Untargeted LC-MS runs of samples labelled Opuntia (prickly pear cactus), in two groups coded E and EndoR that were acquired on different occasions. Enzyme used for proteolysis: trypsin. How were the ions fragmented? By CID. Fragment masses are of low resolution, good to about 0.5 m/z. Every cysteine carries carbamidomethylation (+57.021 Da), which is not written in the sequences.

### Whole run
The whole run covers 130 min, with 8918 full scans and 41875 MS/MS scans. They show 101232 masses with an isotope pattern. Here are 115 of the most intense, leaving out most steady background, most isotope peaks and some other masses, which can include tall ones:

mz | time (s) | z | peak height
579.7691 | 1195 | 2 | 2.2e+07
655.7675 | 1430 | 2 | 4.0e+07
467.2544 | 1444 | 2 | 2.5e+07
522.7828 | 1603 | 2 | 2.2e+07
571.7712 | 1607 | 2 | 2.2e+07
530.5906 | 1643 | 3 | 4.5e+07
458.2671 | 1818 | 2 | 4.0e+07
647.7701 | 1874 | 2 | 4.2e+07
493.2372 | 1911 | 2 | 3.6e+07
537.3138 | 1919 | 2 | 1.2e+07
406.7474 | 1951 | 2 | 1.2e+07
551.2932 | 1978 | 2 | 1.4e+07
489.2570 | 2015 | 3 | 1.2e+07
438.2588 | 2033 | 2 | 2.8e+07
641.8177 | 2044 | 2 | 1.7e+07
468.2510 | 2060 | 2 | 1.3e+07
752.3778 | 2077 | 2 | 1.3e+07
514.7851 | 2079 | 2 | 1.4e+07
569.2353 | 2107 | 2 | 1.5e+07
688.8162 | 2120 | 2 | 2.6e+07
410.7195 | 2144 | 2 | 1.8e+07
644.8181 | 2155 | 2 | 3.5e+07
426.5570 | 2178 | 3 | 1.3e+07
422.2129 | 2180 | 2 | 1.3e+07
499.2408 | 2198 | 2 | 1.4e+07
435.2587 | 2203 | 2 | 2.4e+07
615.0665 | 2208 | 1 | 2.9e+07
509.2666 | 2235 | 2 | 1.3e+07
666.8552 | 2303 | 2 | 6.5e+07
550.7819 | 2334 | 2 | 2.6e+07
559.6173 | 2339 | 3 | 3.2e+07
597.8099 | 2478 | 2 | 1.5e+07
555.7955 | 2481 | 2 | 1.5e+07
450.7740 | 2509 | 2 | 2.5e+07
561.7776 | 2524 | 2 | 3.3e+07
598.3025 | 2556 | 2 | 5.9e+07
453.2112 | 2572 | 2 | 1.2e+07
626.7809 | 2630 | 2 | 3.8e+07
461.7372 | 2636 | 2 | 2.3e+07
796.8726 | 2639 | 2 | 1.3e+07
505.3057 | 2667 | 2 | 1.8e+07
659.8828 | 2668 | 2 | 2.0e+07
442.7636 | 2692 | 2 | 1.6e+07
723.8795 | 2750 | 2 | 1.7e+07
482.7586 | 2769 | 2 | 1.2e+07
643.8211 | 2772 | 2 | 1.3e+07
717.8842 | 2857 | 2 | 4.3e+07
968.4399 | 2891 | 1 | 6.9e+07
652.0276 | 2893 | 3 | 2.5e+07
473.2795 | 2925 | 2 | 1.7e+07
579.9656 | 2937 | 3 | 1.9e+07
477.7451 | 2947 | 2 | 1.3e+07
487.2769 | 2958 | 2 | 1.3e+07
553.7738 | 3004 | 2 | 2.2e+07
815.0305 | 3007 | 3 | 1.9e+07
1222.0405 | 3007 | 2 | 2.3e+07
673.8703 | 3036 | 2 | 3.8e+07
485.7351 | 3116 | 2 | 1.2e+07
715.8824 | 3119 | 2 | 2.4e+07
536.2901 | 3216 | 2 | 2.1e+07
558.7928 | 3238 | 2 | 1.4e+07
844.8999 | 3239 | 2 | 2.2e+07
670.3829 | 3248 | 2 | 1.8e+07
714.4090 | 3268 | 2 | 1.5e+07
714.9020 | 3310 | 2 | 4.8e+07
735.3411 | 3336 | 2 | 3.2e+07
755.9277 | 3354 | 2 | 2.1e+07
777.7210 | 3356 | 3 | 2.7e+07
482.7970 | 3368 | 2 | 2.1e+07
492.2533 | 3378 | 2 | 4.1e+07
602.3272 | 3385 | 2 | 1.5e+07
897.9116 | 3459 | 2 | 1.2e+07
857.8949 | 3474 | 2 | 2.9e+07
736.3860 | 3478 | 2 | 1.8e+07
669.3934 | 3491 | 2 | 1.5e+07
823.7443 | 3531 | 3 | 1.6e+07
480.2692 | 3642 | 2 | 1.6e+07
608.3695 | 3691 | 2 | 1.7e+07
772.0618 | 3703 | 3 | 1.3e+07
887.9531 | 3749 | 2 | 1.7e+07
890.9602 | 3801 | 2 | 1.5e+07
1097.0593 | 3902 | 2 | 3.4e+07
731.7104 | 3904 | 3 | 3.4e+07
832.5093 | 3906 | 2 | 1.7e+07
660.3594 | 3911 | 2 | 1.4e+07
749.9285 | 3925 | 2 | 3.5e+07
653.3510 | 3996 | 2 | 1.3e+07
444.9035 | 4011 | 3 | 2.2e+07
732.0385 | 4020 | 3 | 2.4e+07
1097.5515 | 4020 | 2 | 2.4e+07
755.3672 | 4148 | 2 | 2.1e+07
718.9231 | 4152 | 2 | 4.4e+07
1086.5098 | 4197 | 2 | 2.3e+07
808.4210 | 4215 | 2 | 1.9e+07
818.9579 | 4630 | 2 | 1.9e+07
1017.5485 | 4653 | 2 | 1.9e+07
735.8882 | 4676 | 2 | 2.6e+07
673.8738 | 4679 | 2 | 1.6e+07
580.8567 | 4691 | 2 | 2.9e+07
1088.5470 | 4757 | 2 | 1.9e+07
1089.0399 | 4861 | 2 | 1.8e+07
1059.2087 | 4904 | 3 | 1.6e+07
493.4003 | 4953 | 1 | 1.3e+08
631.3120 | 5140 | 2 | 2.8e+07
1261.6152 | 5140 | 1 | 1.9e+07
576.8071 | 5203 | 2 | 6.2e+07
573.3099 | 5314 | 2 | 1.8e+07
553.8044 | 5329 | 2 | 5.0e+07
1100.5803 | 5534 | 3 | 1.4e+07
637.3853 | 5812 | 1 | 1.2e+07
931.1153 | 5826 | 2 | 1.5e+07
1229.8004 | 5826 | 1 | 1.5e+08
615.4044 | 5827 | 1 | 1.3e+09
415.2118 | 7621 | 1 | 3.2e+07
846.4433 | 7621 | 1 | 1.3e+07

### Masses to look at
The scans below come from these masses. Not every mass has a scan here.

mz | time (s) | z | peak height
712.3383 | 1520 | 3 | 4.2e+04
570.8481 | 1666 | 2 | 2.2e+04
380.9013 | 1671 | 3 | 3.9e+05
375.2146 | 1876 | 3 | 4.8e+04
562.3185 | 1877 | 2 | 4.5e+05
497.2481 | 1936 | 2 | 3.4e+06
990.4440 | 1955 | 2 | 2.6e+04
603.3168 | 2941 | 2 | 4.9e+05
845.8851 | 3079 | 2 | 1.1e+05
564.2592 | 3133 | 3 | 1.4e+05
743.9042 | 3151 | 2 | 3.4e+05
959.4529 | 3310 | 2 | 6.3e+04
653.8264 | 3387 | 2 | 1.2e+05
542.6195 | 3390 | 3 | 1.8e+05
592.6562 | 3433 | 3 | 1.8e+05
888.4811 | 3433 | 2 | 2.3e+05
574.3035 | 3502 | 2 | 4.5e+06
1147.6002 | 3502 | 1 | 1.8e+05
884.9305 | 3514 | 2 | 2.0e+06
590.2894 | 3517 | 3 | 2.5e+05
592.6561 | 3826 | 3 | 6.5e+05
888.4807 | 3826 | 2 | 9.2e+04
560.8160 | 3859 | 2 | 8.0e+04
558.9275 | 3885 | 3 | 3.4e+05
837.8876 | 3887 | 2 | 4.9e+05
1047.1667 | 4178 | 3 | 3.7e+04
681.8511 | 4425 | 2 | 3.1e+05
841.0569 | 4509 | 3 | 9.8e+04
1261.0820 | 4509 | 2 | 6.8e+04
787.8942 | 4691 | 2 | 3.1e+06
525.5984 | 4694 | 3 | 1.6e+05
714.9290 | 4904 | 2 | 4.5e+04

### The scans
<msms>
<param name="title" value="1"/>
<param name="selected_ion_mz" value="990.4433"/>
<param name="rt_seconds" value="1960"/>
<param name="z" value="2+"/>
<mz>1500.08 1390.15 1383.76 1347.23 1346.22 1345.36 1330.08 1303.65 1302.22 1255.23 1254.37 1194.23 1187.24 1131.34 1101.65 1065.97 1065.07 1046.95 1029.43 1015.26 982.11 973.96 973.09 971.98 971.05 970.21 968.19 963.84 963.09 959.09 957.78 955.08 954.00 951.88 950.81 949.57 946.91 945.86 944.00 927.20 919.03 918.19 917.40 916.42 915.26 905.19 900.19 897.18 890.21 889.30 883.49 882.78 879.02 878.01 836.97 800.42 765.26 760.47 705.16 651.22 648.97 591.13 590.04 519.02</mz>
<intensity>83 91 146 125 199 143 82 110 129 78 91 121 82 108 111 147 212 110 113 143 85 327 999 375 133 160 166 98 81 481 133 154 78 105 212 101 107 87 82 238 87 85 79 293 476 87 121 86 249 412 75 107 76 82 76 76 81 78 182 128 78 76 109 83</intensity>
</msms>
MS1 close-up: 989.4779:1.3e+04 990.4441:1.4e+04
Peak labels: y5 at 519.02, y6 at 590.04, y7 at 705.16, y8-H2O at 800.42, y18²⁺ at 889.30, y9 at 915.26, y9 isotope at 916.42, b10-H2O at 918.19, y19²⁺ at 946.91, b11 at 1065.07, b11 isotope at 1065.97, y11 at 1131.34
Proposed sequence: SDPSSSSNSSEPIDAGSSIR
ID confidence: 90%

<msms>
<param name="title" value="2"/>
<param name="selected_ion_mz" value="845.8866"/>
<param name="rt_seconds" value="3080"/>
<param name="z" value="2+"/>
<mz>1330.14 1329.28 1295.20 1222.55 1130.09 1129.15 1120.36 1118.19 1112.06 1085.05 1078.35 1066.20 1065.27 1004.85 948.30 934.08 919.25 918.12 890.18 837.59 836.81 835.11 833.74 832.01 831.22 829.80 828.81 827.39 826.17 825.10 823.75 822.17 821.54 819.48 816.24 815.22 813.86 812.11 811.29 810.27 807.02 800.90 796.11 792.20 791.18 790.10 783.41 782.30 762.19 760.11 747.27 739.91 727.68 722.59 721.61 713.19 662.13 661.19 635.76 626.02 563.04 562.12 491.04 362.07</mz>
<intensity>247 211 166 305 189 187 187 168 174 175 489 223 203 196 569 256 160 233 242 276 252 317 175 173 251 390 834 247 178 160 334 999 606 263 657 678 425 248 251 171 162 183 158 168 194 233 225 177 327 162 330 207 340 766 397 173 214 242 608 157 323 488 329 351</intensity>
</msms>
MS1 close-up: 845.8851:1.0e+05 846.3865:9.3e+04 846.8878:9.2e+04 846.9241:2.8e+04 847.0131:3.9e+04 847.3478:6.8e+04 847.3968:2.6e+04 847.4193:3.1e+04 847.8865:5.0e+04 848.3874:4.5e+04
Peak labels: y3 at 362.07, y4 at 491.04, y5 at 562.12, b5 at 626.02, y6 at 661.19, y12²⁺ at 721.61, y7 at 790.10, parent-H2O²⁺ at 836.81, y8 at 918.12, y8 isotope at 919.25, y9 at 1065.27, b11 at 1329.28
Proposed sequence: TFM[Oxidation]ETFQEVAESQK
ID confidence: 99%

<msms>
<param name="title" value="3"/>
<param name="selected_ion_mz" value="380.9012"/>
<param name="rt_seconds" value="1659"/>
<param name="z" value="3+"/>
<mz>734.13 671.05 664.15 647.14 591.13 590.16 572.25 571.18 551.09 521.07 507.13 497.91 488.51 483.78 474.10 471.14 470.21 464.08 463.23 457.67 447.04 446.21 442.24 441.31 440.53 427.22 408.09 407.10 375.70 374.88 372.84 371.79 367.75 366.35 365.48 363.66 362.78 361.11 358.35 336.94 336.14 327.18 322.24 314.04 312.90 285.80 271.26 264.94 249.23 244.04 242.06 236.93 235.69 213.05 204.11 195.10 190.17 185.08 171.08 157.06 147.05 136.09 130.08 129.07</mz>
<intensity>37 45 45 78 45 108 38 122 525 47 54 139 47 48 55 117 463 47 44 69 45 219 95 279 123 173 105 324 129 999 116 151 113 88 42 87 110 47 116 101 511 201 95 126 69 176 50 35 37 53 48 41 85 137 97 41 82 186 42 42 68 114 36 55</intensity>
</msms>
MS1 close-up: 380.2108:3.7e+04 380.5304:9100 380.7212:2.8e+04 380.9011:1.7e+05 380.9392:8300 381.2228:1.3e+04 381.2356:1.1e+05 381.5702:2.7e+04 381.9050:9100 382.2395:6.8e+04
Peak labels: y1 at 147.05, b3²⁺ at 204.11, y4²⁺ at 235.69, b4²⁺ at 285.80, b5-H2O²⁺ at 327.18, b5²⁺ at 336.14, y6²⁺ at 367.75, parent-H2O³⁺ at 374.88, b3 at 407.10, b3 isotope at 408.09, b7²⁺ at 441.31, y4 at 470.21, y4 isotope at 471.14, b8²⁺ at 497.91, y5 at 571.18, y5 isotope at 572.25
Proposed sequence: RIHYTPLLK
ID confidence: 99%

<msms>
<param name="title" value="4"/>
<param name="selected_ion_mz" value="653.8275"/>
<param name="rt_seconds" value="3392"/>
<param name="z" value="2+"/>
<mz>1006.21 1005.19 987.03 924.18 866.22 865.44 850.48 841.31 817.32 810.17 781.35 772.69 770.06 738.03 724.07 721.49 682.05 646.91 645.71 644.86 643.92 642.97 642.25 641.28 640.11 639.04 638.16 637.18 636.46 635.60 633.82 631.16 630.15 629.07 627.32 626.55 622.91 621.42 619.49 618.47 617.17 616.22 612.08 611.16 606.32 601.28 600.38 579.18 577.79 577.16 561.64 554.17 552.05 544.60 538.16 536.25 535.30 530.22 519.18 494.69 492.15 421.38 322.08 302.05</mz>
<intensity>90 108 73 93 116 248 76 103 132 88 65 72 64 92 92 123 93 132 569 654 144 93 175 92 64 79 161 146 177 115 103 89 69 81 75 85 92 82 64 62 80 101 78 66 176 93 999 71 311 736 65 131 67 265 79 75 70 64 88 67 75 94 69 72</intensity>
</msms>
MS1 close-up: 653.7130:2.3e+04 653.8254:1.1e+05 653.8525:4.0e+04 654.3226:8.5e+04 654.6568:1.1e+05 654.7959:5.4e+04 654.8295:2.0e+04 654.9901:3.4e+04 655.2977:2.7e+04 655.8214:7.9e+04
Peak labels: y5 at 519.18, parent-H2O²⁺ at 644.86, b7-H2O at 770.06, y8 at 817.32, y10 at 1005.19
Proposed sequence: WDTSGLQGMALK
ID confidence: 90%

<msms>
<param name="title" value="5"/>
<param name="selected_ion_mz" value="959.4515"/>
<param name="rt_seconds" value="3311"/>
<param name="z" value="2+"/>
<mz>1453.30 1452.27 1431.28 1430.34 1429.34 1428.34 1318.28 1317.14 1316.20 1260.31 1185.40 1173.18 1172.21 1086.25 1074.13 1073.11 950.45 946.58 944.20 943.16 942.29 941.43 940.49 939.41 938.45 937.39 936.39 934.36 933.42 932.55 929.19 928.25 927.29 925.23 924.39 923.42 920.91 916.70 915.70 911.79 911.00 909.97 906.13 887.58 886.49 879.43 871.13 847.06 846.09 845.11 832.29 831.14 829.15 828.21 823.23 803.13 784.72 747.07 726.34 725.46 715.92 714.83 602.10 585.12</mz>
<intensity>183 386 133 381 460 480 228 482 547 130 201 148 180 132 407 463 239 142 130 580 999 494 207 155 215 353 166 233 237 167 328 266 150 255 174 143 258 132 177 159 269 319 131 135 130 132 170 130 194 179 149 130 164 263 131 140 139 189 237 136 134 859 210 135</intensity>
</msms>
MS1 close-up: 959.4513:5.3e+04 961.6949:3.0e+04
Peak labels: b5-NH3 at 585.12, b5 at 602.10, y7 at 747.07, b8-NH3 at 828.21, b8-NH3 isotope at 829.15, b8 at 845.11, y8 at 909.97, parent-H2O²⁺ at 950.45, y9 at 1073.11, y10 at 1172.21, y10 isotope at 1173.18, y12 at 1316.20, y12 isotope at 1317.14, y13 at 1429.34, y13 isotope at 1430.34
Proposed sequence: FNNLIGSVYYNDGNEAK
ID confidence: 90%

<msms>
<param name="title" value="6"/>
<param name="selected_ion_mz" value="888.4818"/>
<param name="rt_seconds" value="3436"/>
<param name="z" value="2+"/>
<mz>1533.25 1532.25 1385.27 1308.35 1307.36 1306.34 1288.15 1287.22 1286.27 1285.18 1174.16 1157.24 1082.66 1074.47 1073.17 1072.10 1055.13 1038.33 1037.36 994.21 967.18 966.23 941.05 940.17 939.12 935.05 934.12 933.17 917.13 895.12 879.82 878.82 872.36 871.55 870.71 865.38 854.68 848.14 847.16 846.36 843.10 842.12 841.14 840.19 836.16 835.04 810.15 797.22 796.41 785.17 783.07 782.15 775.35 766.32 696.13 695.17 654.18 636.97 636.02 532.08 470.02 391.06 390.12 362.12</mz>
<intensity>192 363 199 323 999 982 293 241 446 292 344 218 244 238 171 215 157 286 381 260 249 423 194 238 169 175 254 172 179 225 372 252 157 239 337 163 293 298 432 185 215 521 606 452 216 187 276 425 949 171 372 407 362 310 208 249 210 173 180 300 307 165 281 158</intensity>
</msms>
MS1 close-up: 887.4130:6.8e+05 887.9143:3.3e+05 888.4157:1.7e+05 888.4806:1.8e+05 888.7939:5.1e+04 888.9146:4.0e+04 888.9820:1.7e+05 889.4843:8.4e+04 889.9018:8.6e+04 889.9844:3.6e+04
Peak labels: y3 at 362.12, b4 at 470.02, y5 at 532.08, y13²⁺ at 654.18, y6 at 695.17, y15²⁺ at 775.35, y7 at 782.15, b8 at 810.15, y8 at 895.12, y9 at 966.23, y9 isotope at 967.18, b10 at 994.21, y10 at 1037.36, y10 isotope at 1038.33, y13 at 1306.34, y13 isotope at 1307.36
Proposed sequence: IINEPTAAALSYGLTNK
ID confidence: 99%

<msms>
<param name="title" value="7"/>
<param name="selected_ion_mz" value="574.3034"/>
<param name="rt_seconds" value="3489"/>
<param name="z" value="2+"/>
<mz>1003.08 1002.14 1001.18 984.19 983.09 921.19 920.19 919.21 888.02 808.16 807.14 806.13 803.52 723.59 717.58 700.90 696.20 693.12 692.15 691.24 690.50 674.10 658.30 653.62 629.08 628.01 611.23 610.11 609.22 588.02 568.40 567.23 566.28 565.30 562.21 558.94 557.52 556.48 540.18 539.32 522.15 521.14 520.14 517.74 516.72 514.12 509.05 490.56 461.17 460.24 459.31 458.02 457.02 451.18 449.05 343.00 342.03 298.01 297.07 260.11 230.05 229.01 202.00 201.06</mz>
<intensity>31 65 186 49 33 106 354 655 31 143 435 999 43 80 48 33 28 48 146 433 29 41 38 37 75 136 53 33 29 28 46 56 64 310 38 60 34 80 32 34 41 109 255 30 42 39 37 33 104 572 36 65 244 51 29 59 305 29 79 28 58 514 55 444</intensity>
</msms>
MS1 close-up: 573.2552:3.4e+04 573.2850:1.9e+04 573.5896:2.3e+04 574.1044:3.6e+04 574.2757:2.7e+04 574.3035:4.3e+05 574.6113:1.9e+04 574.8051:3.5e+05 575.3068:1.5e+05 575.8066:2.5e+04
Peak labels: a2 at 201.06, b2 at 229.01, y2 at 260.11, b3 at 342.03, b4 at 457.02, b4 isotope at 458.02, y8²⁺ at 460.24, b5 at 514.12, y4 at 520.14, y4 isotope at 521.14, parent-H2O²⁺ at 565.30, b6-H2O at 610.11, b6 at 628.01, y6-NH3 at 674.10, y6 at 691.24, y6 isotope at 692.15, y7 at 806.13, y7 isotope at 807.14, y8 at 919.21, y8 isotope at 920.19, b9-NH3 at 984.19, b9 at 1001.18, b9 isotope at 1002.14
Proposed sequence: DLLDGNPYLK
ID confidence: 99%

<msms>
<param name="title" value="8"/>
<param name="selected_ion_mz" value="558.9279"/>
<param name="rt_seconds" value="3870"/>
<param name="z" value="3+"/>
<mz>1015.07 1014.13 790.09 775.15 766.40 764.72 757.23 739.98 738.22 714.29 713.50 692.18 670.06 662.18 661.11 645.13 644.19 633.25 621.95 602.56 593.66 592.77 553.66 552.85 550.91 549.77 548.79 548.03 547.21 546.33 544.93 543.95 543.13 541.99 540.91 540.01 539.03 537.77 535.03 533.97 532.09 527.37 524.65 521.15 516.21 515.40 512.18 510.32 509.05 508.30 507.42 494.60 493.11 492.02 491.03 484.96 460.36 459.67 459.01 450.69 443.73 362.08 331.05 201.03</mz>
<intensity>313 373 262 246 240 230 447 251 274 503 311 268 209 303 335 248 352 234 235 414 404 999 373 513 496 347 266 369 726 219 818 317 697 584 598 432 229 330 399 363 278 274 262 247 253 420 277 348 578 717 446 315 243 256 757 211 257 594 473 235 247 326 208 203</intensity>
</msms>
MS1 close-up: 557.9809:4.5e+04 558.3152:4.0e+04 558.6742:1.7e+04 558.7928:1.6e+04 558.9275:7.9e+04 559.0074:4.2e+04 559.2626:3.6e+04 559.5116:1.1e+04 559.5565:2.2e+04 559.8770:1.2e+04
Relative to scan 2, the neutral mass is about 16.00 Da lighter. Shared peaks include that scan's y3, y4, y6 and y7.
Peak labels: y6²⁺ at 331.05, y3 at 362.08, y8-H2O²⁺ at 450.69, y8²⁺ at 459.67, y4 at 491.03, y4 isotope at 492.02, b4 at 509.05, parent-H2O³⁺ at 552.85, b10²⁺ at 592.77, y6 at 661.11, y12²⁺ at 714.29, b6 at 757.23, b13²⁺ at 764.72, y7 at 790.09
Proposed sequence: TFMETFQEVAESQK
ID confidence: 99%

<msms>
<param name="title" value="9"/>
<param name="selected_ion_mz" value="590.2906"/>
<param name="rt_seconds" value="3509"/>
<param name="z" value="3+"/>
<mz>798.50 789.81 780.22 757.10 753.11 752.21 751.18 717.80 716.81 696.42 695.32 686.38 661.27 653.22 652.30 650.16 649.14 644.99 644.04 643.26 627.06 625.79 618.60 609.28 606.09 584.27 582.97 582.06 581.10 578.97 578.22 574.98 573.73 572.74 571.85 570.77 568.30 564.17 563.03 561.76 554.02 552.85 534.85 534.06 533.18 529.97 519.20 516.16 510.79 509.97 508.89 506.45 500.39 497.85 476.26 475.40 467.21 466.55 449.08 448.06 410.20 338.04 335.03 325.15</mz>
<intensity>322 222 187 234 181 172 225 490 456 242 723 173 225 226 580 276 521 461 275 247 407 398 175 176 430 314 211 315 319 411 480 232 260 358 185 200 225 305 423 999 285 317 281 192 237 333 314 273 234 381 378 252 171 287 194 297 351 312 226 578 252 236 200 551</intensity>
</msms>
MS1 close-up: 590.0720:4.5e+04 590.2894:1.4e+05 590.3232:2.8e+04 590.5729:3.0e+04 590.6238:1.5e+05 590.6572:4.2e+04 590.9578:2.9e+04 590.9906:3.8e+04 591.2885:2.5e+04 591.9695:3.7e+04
Peak labels: y2 at 335.03, y3 at 448.06, b10²⁺ at 508.89, b5 at 516.16, y4 at 519.20, y10²⁺ at 563.03, parent-H2O³⁺ at 584.27, y5 at 606.09, b12²⁺ at 625.79, b13²⁺ at 661.27, b14²⁺ at 717.80, y6 at 753.11
Proposed sequence: LSSEVQIDSGFSALCR
ID confidence: 99%

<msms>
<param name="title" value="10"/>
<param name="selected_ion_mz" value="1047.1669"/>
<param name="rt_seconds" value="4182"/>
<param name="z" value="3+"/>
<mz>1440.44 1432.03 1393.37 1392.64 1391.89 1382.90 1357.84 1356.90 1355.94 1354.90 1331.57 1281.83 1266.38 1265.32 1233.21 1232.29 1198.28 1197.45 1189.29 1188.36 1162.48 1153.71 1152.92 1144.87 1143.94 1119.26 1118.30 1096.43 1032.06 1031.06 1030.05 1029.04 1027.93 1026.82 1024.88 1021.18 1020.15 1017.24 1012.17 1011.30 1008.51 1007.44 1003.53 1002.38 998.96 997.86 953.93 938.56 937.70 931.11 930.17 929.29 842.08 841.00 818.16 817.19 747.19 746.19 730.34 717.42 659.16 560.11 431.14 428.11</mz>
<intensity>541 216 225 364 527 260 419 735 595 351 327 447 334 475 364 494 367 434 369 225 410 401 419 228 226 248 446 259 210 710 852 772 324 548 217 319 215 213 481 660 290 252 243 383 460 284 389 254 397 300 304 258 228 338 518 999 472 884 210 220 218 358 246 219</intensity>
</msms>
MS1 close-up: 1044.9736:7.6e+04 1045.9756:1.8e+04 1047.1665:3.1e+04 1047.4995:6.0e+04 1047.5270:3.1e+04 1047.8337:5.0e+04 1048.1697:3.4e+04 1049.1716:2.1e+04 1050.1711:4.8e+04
Peak labels: b5 at 428.11, y4 at 431.14, y5 at 560.11, y6 at 659.16, y7 at 746.19, y7 isotope at 747.19, y8 at 817.19, y8 isotope at 818.16, b18-NH3²⁺ or b18-H2O²⁺ at 929.29, y9 at 930.17, b18²⁺ at 937.70, b19²⁺ at 1011.30, b21-H2O²⁺ at 1096.43, y11 at 1118.30, y11 isotope at 1119.26, b23-H2O²⁺ at 1188.36, b23²⁺ at 1197.45, y12 at 1265.32, y12 isotope at 1266.38, b26²⁺ at 1354.90, y25²⁺ at 1356.90, y26²⁺ at 1391.89, b28²⁺ at 1440.44
Proposed sequence: EGAVAPIKDQGSCGSCWAFSTIASVEGINK
ID confidence: 90%

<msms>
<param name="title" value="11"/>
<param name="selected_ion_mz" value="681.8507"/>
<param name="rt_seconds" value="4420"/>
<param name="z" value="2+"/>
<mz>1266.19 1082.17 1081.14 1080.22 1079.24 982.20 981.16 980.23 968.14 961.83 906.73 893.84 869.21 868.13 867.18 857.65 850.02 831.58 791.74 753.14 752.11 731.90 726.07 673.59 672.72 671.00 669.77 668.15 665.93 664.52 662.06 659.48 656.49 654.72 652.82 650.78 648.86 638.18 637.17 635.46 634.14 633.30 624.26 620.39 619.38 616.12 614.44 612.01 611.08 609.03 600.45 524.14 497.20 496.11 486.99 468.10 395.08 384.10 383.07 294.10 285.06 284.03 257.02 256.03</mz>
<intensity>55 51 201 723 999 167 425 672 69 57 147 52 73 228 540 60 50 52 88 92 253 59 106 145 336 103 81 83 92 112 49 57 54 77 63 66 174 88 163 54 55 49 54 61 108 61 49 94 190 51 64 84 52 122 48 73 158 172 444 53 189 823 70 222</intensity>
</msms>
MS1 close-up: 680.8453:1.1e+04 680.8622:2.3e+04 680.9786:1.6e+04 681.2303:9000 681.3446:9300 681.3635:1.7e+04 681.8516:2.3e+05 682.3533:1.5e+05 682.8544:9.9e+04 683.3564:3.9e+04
Peak labels: a2 at 256.03, b2 at 284.03, y2 at 294.10, b3 at 383.07, y3 at 395.08, a4 at 468.10, b4 at 496.11, b4 isotope at 497.20, y4 at 524.14, b5 at 611.08, b5 isotope at 612.01, y10²⁺ at 633.30, y5 at 637.17, y5 isotope at 638.18, parent-H2O²⁺ at 672.72, b6 at 726.07, y6 at 752.11, y6 isotope at 753.14, y7 at 867.18, y7 isotope at 868.13, b8 at 968.14, y8 at 980.23, y8 isotope at 981.16, y9 at 1079.24, y9 isotope at 1080.22
Proposed sequence: PWVIDDLETFK
ID confidence: 99%

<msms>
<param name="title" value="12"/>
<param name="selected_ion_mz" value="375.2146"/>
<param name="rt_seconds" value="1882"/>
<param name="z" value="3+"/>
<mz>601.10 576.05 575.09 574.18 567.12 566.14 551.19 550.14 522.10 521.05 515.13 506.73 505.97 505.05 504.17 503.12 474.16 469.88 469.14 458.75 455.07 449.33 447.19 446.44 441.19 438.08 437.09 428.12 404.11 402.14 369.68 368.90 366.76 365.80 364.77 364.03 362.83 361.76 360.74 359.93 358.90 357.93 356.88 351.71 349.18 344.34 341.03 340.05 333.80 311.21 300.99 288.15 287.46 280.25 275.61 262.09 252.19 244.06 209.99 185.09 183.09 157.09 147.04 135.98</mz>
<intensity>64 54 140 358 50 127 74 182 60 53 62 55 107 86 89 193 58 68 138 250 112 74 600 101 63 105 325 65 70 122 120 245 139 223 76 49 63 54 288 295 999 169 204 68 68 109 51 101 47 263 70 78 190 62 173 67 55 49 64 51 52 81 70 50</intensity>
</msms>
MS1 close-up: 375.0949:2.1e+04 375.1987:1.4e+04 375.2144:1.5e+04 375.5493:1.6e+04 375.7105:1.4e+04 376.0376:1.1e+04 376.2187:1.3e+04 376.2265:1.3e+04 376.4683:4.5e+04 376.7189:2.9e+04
Peak labels: y1 at 147.04, y2 at 244.06, b5²⁺ at 275.61, y5²⁺ at 287.46, b6²⁺ at 311.21, y6²⁺ at 344.34, y3 at 404.11, b4 or y8²⁺ at 437.09, y4 at 503.12, b5 at 550.14, b5 isotope at 551.19, y5 at 574.18, y5 isotope at 575.09
Proposed sequence: HISVIAVCPK
ID confidence: 95%

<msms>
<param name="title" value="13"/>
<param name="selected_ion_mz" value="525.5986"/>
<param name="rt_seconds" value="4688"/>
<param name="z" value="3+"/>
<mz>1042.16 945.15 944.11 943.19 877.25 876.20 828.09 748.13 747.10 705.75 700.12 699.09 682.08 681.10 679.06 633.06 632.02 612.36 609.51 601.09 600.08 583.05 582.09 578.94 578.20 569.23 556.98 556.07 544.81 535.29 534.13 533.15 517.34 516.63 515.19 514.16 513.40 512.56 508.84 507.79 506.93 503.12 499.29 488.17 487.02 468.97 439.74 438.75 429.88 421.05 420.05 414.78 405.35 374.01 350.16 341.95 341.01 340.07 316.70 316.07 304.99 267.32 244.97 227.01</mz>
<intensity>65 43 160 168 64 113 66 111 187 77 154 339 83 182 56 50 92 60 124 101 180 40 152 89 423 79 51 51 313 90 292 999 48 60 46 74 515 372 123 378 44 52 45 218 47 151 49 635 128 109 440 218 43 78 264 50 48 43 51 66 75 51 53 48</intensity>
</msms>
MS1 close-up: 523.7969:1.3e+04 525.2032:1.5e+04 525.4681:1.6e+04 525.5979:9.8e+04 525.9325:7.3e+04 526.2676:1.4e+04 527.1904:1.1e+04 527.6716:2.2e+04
Peak labels: b2 at 244.97, y3 at 304.99, b6²⁺ at 350.16, y7²⁺ at 374.01, b7²⁺ at 414.78, y4 at 420.05, y4 isotope at 421.05, y8²⁺ at 438.75, b4-H2O at 468.97, b4 at 487.02, y9²⁺ at 488.17, b9-H2O²⁺ at 512.56, y5 at 533.15, y5 isotope at 534.13, y10²⁺ at 544.81, b10-H2O²⁺ at 569.23, b10²⁺ at 578.20, b5-H2O at 582.09, b5-H2O isotope at 583.05, b5 at 600.08, y11²⁺ at 609.51, y6 at 632.02, y6 isotope at 633.06, b6-H2O at 681.10, b6-H2O isotope at 682.08, b6 at 699.09, b6 isotope at 700.12, b13-H2O²⁺ at 705.75, y7 at 747.10, y7 isotope at 748.13, b7 at 828.09, y8 at 876.20, y8 isotope at 877.25, b8 at 943.19, b9 at 1042.16
Proposed sequence: EDLELVEDVLDSAK
ID confidence: 99%

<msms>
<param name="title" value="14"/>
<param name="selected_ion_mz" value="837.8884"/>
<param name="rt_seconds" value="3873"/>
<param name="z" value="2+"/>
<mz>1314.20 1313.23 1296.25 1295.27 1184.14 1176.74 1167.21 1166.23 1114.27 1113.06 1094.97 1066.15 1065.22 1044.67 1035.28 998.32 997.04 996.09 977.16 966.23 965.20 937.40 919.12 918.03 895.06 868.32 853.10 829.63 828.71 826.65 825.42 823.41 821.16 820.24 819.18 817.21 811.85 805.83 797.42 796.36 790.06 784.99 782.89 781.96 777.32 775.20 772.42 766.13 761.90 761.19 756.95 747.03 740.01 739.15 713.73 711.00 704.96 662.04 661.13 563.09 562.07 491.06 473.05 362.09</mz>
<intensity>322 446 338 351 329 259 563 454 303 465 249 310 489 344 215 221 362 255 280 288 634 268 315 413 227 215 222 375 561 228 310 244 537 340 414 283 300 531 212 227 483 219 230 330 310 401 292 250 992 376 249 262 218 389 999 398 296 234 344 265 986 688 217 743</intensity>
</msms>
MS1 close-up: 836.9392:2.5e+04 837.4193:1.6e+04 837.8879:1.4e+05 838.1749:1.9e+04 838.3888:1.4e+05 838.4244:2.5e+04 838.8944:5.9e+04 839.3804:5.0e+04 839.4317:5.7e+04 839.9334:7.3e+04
The same neutral mass as scan 8, in a different charge state and at about the same time. The peaks in common include that scan's b6, y3, y4, y6 and y7.
Peak labels: y3 at 362.09, y4-H2O at 473.05, y4 at 491.06, y5 at 562.07, y5 isotope at 563.09, y6 at 661.13, y12²⁺ at 713.73, b6 at 756.95, y7 at 790.06, parent-H2O²⁺ at 828.71, y8 at 918.03, b8-H2O at 996.09, y9 at 1065.22, y9 isotope at 1066.15, b9 at 1113.06, y10 at 1166.23, b10 at 1184.14, y11 at 1295.27, y11 isotope at 1296.25, b11 at 1313.23, b11 isotope at 1314.20
Proposed sequence: TFMETFQEVAESQK
ID confidence: 99%

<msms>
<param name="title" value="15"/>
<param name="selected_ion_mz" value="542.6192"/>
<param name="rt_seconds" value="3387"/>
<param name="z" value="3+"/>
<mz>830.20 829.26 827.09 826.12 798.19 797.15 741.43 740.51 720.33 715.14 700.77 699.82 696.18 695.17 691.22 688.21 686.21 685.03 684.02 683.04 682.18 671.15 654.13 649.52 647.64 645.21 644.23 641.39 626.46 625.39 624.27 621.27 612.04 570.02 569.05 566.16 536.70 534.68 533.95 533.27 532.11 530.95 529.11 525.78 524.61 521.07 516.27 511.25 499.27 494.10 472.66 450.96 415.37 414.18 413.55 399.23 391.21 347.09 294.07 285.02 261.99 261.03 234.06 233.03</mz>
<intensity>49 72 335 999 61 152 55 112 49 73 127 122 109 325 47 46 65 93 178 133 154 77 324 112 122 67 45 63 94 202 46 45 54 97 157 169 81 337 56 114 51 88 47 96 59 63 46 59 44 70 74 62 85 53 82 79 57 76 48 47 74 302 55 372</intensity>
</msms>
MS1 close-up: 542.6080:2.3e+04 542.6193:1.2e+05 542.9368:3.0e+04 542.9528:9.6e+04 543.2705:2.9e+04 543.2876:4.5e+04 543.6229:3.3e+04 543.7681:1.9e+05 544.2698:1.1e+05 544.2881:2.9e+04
Peak labels: b8²⁺ at 472.66, y4-H2O at 494.10, parent-H2O³⁺ at 536.70, y5 at 569.05, y6 at 682.18, b6 at 684.02, b6 isotope at 685.03, y12²⁺ at 695.17, b13²⁺ at 740.51, b7 at 797.15, b7 isotope at 798.19, y7 at 829.26, y7 isotope at 830.20
Proposed sequence: HVEFGNLFLGHLDK
ID confidence: 99%

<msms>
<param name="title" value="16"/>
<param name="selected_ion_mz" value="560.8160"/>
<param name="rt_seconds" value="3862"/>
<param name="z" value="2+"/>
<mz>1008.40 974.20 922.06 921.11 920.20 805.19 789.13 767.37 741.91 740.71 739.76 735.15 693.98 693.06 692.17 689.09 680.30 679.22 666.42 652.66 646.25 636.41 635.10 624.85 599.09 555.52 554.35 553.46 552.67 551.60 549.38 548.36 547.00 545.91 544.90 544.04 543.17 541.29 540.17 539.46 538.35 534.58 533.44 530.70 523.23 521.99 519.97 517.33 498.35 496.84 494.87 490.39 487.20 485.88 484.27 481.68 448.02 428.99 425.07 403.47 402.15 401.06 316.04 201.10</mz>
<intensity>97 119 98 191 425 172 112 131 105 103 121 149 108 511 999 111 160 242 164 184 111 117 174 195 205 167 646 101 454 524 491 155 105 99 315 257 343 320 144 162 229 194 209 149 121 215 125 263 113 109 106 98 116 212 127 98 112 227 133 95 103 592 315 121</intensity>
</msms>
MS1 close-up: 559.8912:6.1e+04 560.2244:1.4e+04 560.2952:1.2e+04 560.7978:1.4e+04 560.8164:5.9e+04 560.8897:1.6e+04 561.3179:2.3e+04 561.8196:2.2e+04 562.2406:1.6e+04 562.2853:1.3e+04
Peak labels: b2 at 201.10, b3 at 316.04, a4 at 401.06, b4 at 428.99, b5 at 485.88, y4 at 521.99, parent-H2O²⁺ at 551.60, b6 at 599.09, y5 at 635.10, y6 at 692.17, y6 isotope at 693.06, y7 at 805.19, y8 at 920.20, y8 isotope at 921.11, b9 at 974.20
Proposed sequence: LSDIGLDFIK
ID confidence: 55%

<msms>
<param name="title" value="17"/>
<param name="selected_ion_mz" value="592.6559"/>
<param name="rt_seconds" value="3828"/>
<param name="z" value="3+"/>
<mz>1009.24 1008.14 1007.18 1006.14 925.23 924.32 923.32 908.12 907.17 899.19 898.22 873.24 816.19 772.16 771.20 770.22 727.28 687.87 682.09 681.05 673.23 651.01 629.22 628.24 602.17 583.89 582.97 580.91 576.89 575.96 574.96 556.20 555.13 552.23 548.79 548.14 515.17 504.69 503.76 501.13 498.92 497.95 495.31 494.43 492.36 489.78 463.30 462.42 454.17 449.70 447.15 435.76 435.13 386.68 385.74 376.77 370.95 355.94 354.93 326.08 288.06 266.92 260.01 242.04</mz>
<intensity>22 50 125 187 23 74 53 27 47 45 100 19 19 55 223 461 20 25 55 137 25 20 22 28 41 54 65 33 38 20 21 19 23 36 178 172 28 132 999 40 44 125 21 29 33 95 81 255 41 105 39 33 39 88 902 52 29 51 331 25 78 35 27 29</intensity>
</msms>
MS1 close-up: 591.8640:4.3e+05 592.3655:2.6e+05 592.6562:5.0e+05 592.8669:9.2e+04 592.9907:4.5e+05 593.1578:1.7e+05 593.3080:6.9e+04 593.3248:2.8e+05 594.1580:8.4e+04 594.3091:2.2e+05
Peak labels: y2 at 260.01, y8²⁺ at 385.74, y9²⁺ at 435.13, b8²⁺ at 454.17, y5 at 501.13, b9²⁺ at 503.76, y11²⁺ at 548.14, b10²⁺ at 552.23, y6 at 602.17, y7 at 673.23, b6 at 681.05, b6 isotope at 682.09, b13²⁺ at 687.87, y8 at 770.22, y8 isotope at 771.20, b8 at 907.17, b8 isotope at 908.12, b9 at 1006.14, b9 isotope at 1007.18
Proposed sequence: DDHSLIPEVPATVAAIK
ID confidence: 99%

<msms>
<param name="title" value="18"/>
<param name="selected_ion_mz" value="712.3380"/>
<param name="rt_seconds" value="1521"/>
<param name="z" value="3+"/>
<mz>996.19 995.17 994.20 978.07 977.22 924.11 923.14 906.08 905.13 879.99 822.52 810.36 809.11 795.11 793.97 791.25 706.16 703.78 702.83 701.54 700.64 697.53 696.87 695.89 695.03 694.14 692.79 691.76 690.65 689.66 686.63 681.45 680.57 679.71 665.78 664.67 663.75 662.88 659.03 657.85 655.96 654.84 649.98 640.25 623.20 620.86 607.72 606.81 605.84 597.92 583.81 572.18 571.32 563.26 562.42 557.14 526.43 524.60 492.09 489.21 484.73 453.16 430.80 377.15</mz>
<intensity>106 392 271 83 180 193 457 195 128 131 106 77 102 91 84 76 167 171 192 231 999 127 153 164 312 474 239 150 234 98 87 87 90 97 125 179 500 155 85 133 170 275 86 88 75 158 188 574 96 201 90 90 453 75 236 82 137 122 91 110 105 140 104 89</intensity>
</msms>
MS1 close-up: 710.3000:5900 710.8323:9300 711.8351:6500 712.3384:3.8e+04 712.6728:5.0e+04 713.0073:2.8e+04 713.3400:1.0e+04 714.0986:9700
Peak labels: y3 at 377.15, y4 at 492.09, b11²⁺ at 571.32, y11²⁺ at 583.81, b12²⁺ at 606.81, b13²⁺ at 663.75, y7 at 809.11, b16²⁺ at 822.52, b17²⁺ at 879.99, y8 at 923.14, y8 isotope at 924.11, y9 at 994.20, b19²⁺ at 995.17
Proposed sequence: KPVTEVEGETAANTSEDTEK
ID confidence: 99%

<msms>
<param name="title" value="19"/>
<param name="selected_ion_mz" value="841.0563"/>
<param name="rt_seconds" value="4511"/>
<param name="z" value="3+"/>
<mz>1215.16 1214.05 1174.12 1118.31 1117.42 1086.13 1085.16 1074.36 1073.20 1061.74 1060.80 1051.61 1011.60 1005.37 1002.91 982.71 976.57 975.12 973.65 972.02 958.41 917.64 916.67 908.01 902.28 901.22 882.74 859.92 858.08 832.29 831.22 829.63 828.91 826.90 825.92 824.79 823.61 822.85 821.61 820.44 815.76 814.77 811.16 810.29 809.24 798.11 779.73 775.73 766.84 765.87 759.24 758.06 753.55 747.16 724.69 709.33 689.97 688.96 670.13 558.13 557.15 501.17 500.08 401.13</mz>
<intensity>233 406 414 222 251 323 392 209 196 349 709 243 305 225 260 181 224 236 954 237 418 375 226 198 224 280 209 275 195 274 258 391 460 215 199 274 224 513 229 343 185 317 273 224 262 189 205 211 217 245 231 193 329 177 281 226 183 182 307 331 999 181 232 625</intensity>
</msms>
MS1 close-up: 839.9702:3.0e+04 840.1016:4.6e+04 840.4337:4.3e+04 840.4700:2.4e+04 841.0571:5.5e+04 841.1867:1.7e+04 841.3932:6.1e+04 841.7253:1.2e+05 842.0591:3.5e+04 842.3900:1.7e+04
Peak labels: y3 at 401.13, y4 at 500.08, y5 at 557.15, y5 isotope at 558.13, y6 at 670.13, b11²⁺ at 724.69, b15²⁺ at 882.74, y9 at 901.22, y10 at 958.41, b7 at 972.02, b17-H2O²⁺ at 973.65, b17²⁺ at 982.71, b18²⁺ at 1011.60, b19²⁺ at 1060.80, y11 at 1073.20, b8 at 1085.16, b8 isotope at 1086.13, b20²⁺ at 1117.42, b21²⁺ at 1174.12, b9 at 1214.05, b9 isotope at 1215.16
Proposed sequence: FEQCDYEIEYADGGSSLGVLLR
ID confidence: 90%

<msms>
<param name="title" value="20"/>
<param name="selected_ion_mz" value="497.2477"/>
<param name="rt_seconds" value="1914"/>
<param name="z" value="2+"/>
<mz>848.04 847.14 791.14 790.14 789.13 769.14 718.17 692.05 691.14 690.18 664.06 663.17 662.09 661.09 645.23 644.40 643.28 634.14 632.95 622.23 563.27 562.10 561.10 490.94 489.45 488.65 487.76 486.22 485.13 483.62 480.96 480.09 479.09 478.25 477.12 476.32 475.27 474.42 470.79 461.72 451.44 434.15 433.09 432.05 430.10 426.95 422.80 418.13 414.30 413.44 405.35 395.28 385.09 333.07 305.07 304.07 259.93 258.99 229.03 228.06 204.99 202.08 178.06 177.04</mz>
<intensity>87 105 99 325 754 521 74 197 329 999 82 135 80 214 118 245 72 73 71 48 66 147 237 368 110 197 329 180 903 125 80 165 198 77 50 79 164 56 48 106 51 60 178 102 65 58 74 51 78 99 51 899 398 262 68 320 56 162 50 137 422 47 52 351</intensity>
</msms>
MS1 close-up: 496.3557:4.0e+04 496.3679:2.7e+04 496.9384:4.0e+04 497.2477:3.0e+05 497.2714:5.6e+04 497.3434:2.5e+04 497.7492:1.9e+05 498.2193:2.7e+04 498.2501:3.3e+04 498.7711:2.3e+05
Peak labels: a2 at 177.04, b2 at 204.99, y2-NH3 at 258.99, b3 at 304.07, y3 at 333.07, y7²⁺ at 395.28, y4 at 432.05, b4 at 433.09, b4 isotope at 434.15, y5 at 561.10, b6-H2O at 643.28, b6 at 661.09, b6 isotope at 662.09, y6 at 690.18, y6 isotope at 691.14, b7 at 718.17, y7 at 789.13, y7 isotope at 790.14, b8 at 847.14
Proposed sequence: GFVEEVGEK
ID confidence: 99%

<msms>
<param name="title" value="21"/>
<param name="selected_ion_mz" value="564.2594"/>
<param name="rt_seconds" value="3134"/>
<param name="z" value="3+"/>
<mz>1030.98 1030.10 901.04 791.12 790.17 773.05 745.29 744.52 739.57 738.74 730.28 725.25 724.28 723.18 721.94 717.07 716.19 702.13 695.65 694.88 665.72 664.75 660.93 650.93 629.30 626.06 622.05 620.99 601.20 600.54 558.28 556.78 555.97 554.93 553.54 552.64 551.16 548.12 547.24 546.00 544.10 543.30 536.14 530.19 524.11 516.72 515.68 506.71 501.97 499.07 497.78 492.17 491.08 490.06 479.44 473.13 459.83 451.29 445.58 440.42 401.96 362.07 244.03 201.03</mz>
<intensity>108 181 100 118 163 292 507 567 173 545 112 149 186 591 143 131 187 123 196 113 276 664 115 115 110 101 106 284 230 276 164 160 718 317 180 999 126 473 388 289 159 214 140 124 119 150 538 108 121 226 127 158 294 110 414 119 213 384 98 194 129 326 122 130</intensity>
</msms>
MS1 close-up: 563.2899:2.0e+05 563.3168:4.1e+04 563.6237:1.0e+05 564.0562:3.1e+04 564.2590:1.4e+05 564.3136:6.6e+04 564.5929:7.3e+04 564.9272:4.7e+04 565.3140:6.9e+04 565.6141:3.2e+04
The same neutral mass as scan 2, at another charge. The peaks in common include that scan's b5, y3, y4, y7 and y12²⁺.
Peak labels: y3 at 362.07, b7²⁺ at 451.29, y8²⁺ at 459.83, y4-H2O at 473.13, y4 at 491.08, b8²⁺ at 515.68, parent-H2O³⁺ at 558.28, b10²⁺ at 600.54, b5 at 626.06, y12²⁺ at 721.94, b6 or b13²⁺ at 773.05, y7 at 790.17, b8 at 1030.10, b8 isotope at 1030.98
Proposed sequence: TFM[Oxidation]ETFQEVAESQK
ID confidence: 75%

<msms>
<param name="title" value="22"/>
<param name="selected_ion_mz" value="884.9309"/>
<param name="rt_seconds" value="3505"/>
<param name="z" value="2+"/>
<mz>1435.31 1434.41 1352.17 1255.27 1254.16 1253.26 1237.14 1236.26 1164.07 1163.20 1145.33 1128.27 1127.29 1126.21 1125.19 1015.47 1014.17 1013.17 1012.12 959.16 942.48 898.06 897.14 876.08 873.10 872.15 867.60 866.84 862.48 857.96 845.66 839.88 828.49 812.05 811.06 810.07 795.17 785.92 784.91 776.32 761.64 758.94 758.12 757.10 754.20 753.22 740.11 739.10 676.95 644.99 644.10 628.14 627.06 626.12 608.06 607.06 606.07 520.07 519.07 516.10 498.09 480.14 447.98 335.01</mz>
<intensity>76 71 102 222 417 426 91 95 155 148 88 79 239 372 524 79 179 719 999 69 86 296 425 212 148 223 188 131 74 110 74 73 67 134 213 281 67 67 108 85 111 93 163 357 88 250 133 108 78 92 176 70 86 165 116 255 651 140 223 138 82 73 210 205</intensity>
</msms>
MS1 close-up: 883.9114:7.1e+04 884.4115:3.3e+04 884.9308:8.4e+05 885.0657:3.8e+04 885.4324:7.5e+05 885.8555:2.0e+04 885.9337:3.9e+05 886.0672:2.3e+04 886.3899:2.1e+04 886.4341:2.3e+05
Same neutral mass as scan 9, at another charge and at about the same time. Recurring here: scan 9's b5, y2, y3, y4, y5 and y6.
Peak labels: y2 at 335.01, y3 at 447.98, b5 at 516.10, y4 at 519.07, y5 at 606.07, y5 isotope at 607.06, b6-H2O at 626.12, b6 at 644.10, b6 isotope at 644.99, y12²⁺ at 676.95, b7-H2O at 739.10, b7-NH3 at 740.11, y6 at 753.22, y6 isotope at 754.20, b7 at 757.10, b7 isotope at 758.12, y14²⁺ at 784.91, y7 at 810.07, y15²⁺ at 828.49, b8 at 872.15, b8 isotope at 873.10, y8 at 897.14, y8 isotope at 898.06, b9 at 959.16, y9 at 1012.12, y9 isotope at 1013.17, y10 at 1125.19, y10 isotope at 1126.21, b11-H2O at 1145.33, b11 at 1163.20, y11-NH3 at 1236.26, y11-NH3 isotope at 1237.14, y11 at 1253.26, y11 isotope at 1254.16, y12 at 1352.17, b14 at 1434.41, b14 isotope at 1435.31
Proposed sequence: LSSEVQIDSGFSALCR
ID confidence: 99%

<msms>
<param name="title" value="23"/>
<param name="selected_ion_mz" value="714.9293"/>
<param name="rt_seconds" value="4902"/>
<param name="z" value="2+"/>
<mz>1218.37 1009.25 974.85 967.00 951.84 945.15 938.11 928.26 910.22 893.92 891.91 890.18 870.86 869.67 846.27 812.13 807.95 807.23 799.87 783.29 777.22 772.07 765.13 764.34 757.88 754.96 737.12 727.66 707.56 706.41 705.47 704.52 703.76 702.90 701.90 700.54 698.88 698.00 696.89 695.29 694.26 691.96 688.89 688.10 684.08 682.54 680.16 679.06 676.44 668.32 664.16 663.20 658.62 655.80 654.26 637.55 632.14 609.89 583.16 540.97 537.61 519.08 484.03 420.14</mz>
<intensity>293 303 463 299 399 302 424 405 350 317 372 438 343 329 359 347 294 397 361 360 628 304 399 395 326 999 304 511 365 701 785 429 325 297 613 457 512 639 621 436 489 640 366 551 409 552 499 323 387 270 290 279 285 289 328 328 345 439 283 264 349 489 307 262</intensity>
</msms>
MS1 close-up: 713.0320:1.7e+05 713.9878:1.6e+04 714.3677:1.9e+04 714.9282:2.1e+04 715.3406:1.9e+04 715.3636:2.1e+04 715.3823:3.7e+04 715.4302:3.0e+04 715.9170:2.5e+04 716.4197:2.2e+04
Peak labels: y3 at 420.14, b6 at 583.16, y7 at 846.27
Proposed sequence: VVGDLVTLLVLCK
ID confidence: 98%

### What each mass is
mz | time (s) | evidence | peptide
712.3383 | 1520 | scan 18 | KPVTEVEGETAANTSEDTEK
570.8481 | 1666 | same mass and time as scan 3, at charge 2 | RIHYTPLLK
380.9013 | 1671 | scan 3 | RIHYTPLLK
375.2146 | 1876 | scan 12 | HISVIAVCPK
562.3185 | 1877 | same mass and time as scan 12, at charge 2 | HISVIAVCPK
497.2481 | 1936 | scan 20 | GFVEEVGEK
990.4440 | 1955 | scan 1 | SDPSSSSNSSEPIDAGSSIR
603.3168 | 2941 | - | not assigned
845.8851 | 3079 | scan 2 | TFM[Oxidation]ETFQEVAESQK
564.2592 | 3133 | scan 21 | TFM[Oxidation]ETFQEVAESQK (uncertain)
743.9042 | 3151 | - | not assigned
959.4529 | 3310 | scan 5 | FNNLIGSVYYNDGNEAK
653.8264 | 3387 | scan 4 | WDTSGLQGMALK
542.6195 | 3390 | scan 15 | HVEFGNLFLGHLDK
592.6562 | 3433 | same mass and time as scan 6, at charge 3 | IINEPTAAALSYGLTNK
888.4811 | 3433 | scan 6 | IINEPTAAALSYGLTNK
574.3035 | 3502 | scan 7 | DLLDGNPYLK
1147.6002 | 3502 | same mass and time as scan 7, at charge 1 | DLLDGNPYLK
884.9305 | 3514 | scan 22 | LSSEVQIDSGFSALCR
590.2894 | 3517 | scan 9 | LSSEVQIDSGFSALCR
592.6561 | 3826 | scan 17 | DDHSLIPEVPATVAAIK
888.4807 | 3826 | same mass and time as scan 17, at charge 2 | DDHSLIPEVPATVAAIK
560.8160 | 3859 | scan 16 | LSDIGLDFIK (uncertain)
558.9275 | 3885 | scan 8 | TFMETFQEVAESQK
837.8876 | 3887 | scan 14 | TFMETFQEVAESQK
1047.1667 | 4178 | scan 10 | EGAVAPIKDQGSCGSCWAFSTIASVEGINK
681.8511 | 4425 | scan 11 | PWVIDDLETFK
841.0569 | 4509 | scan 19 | FEQCDYEIEYADGGSSLGVLLR
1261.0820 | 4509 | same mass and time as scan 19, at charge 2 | FEQCDYEIEYADGGSSLGVLLR
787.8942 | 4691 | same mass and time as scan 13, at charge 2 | EDLELVEDVLDSAK
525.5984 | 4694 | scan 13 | EDLELVEDVLDSAK
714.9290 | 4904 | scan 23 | VVGDLVTLLVLCK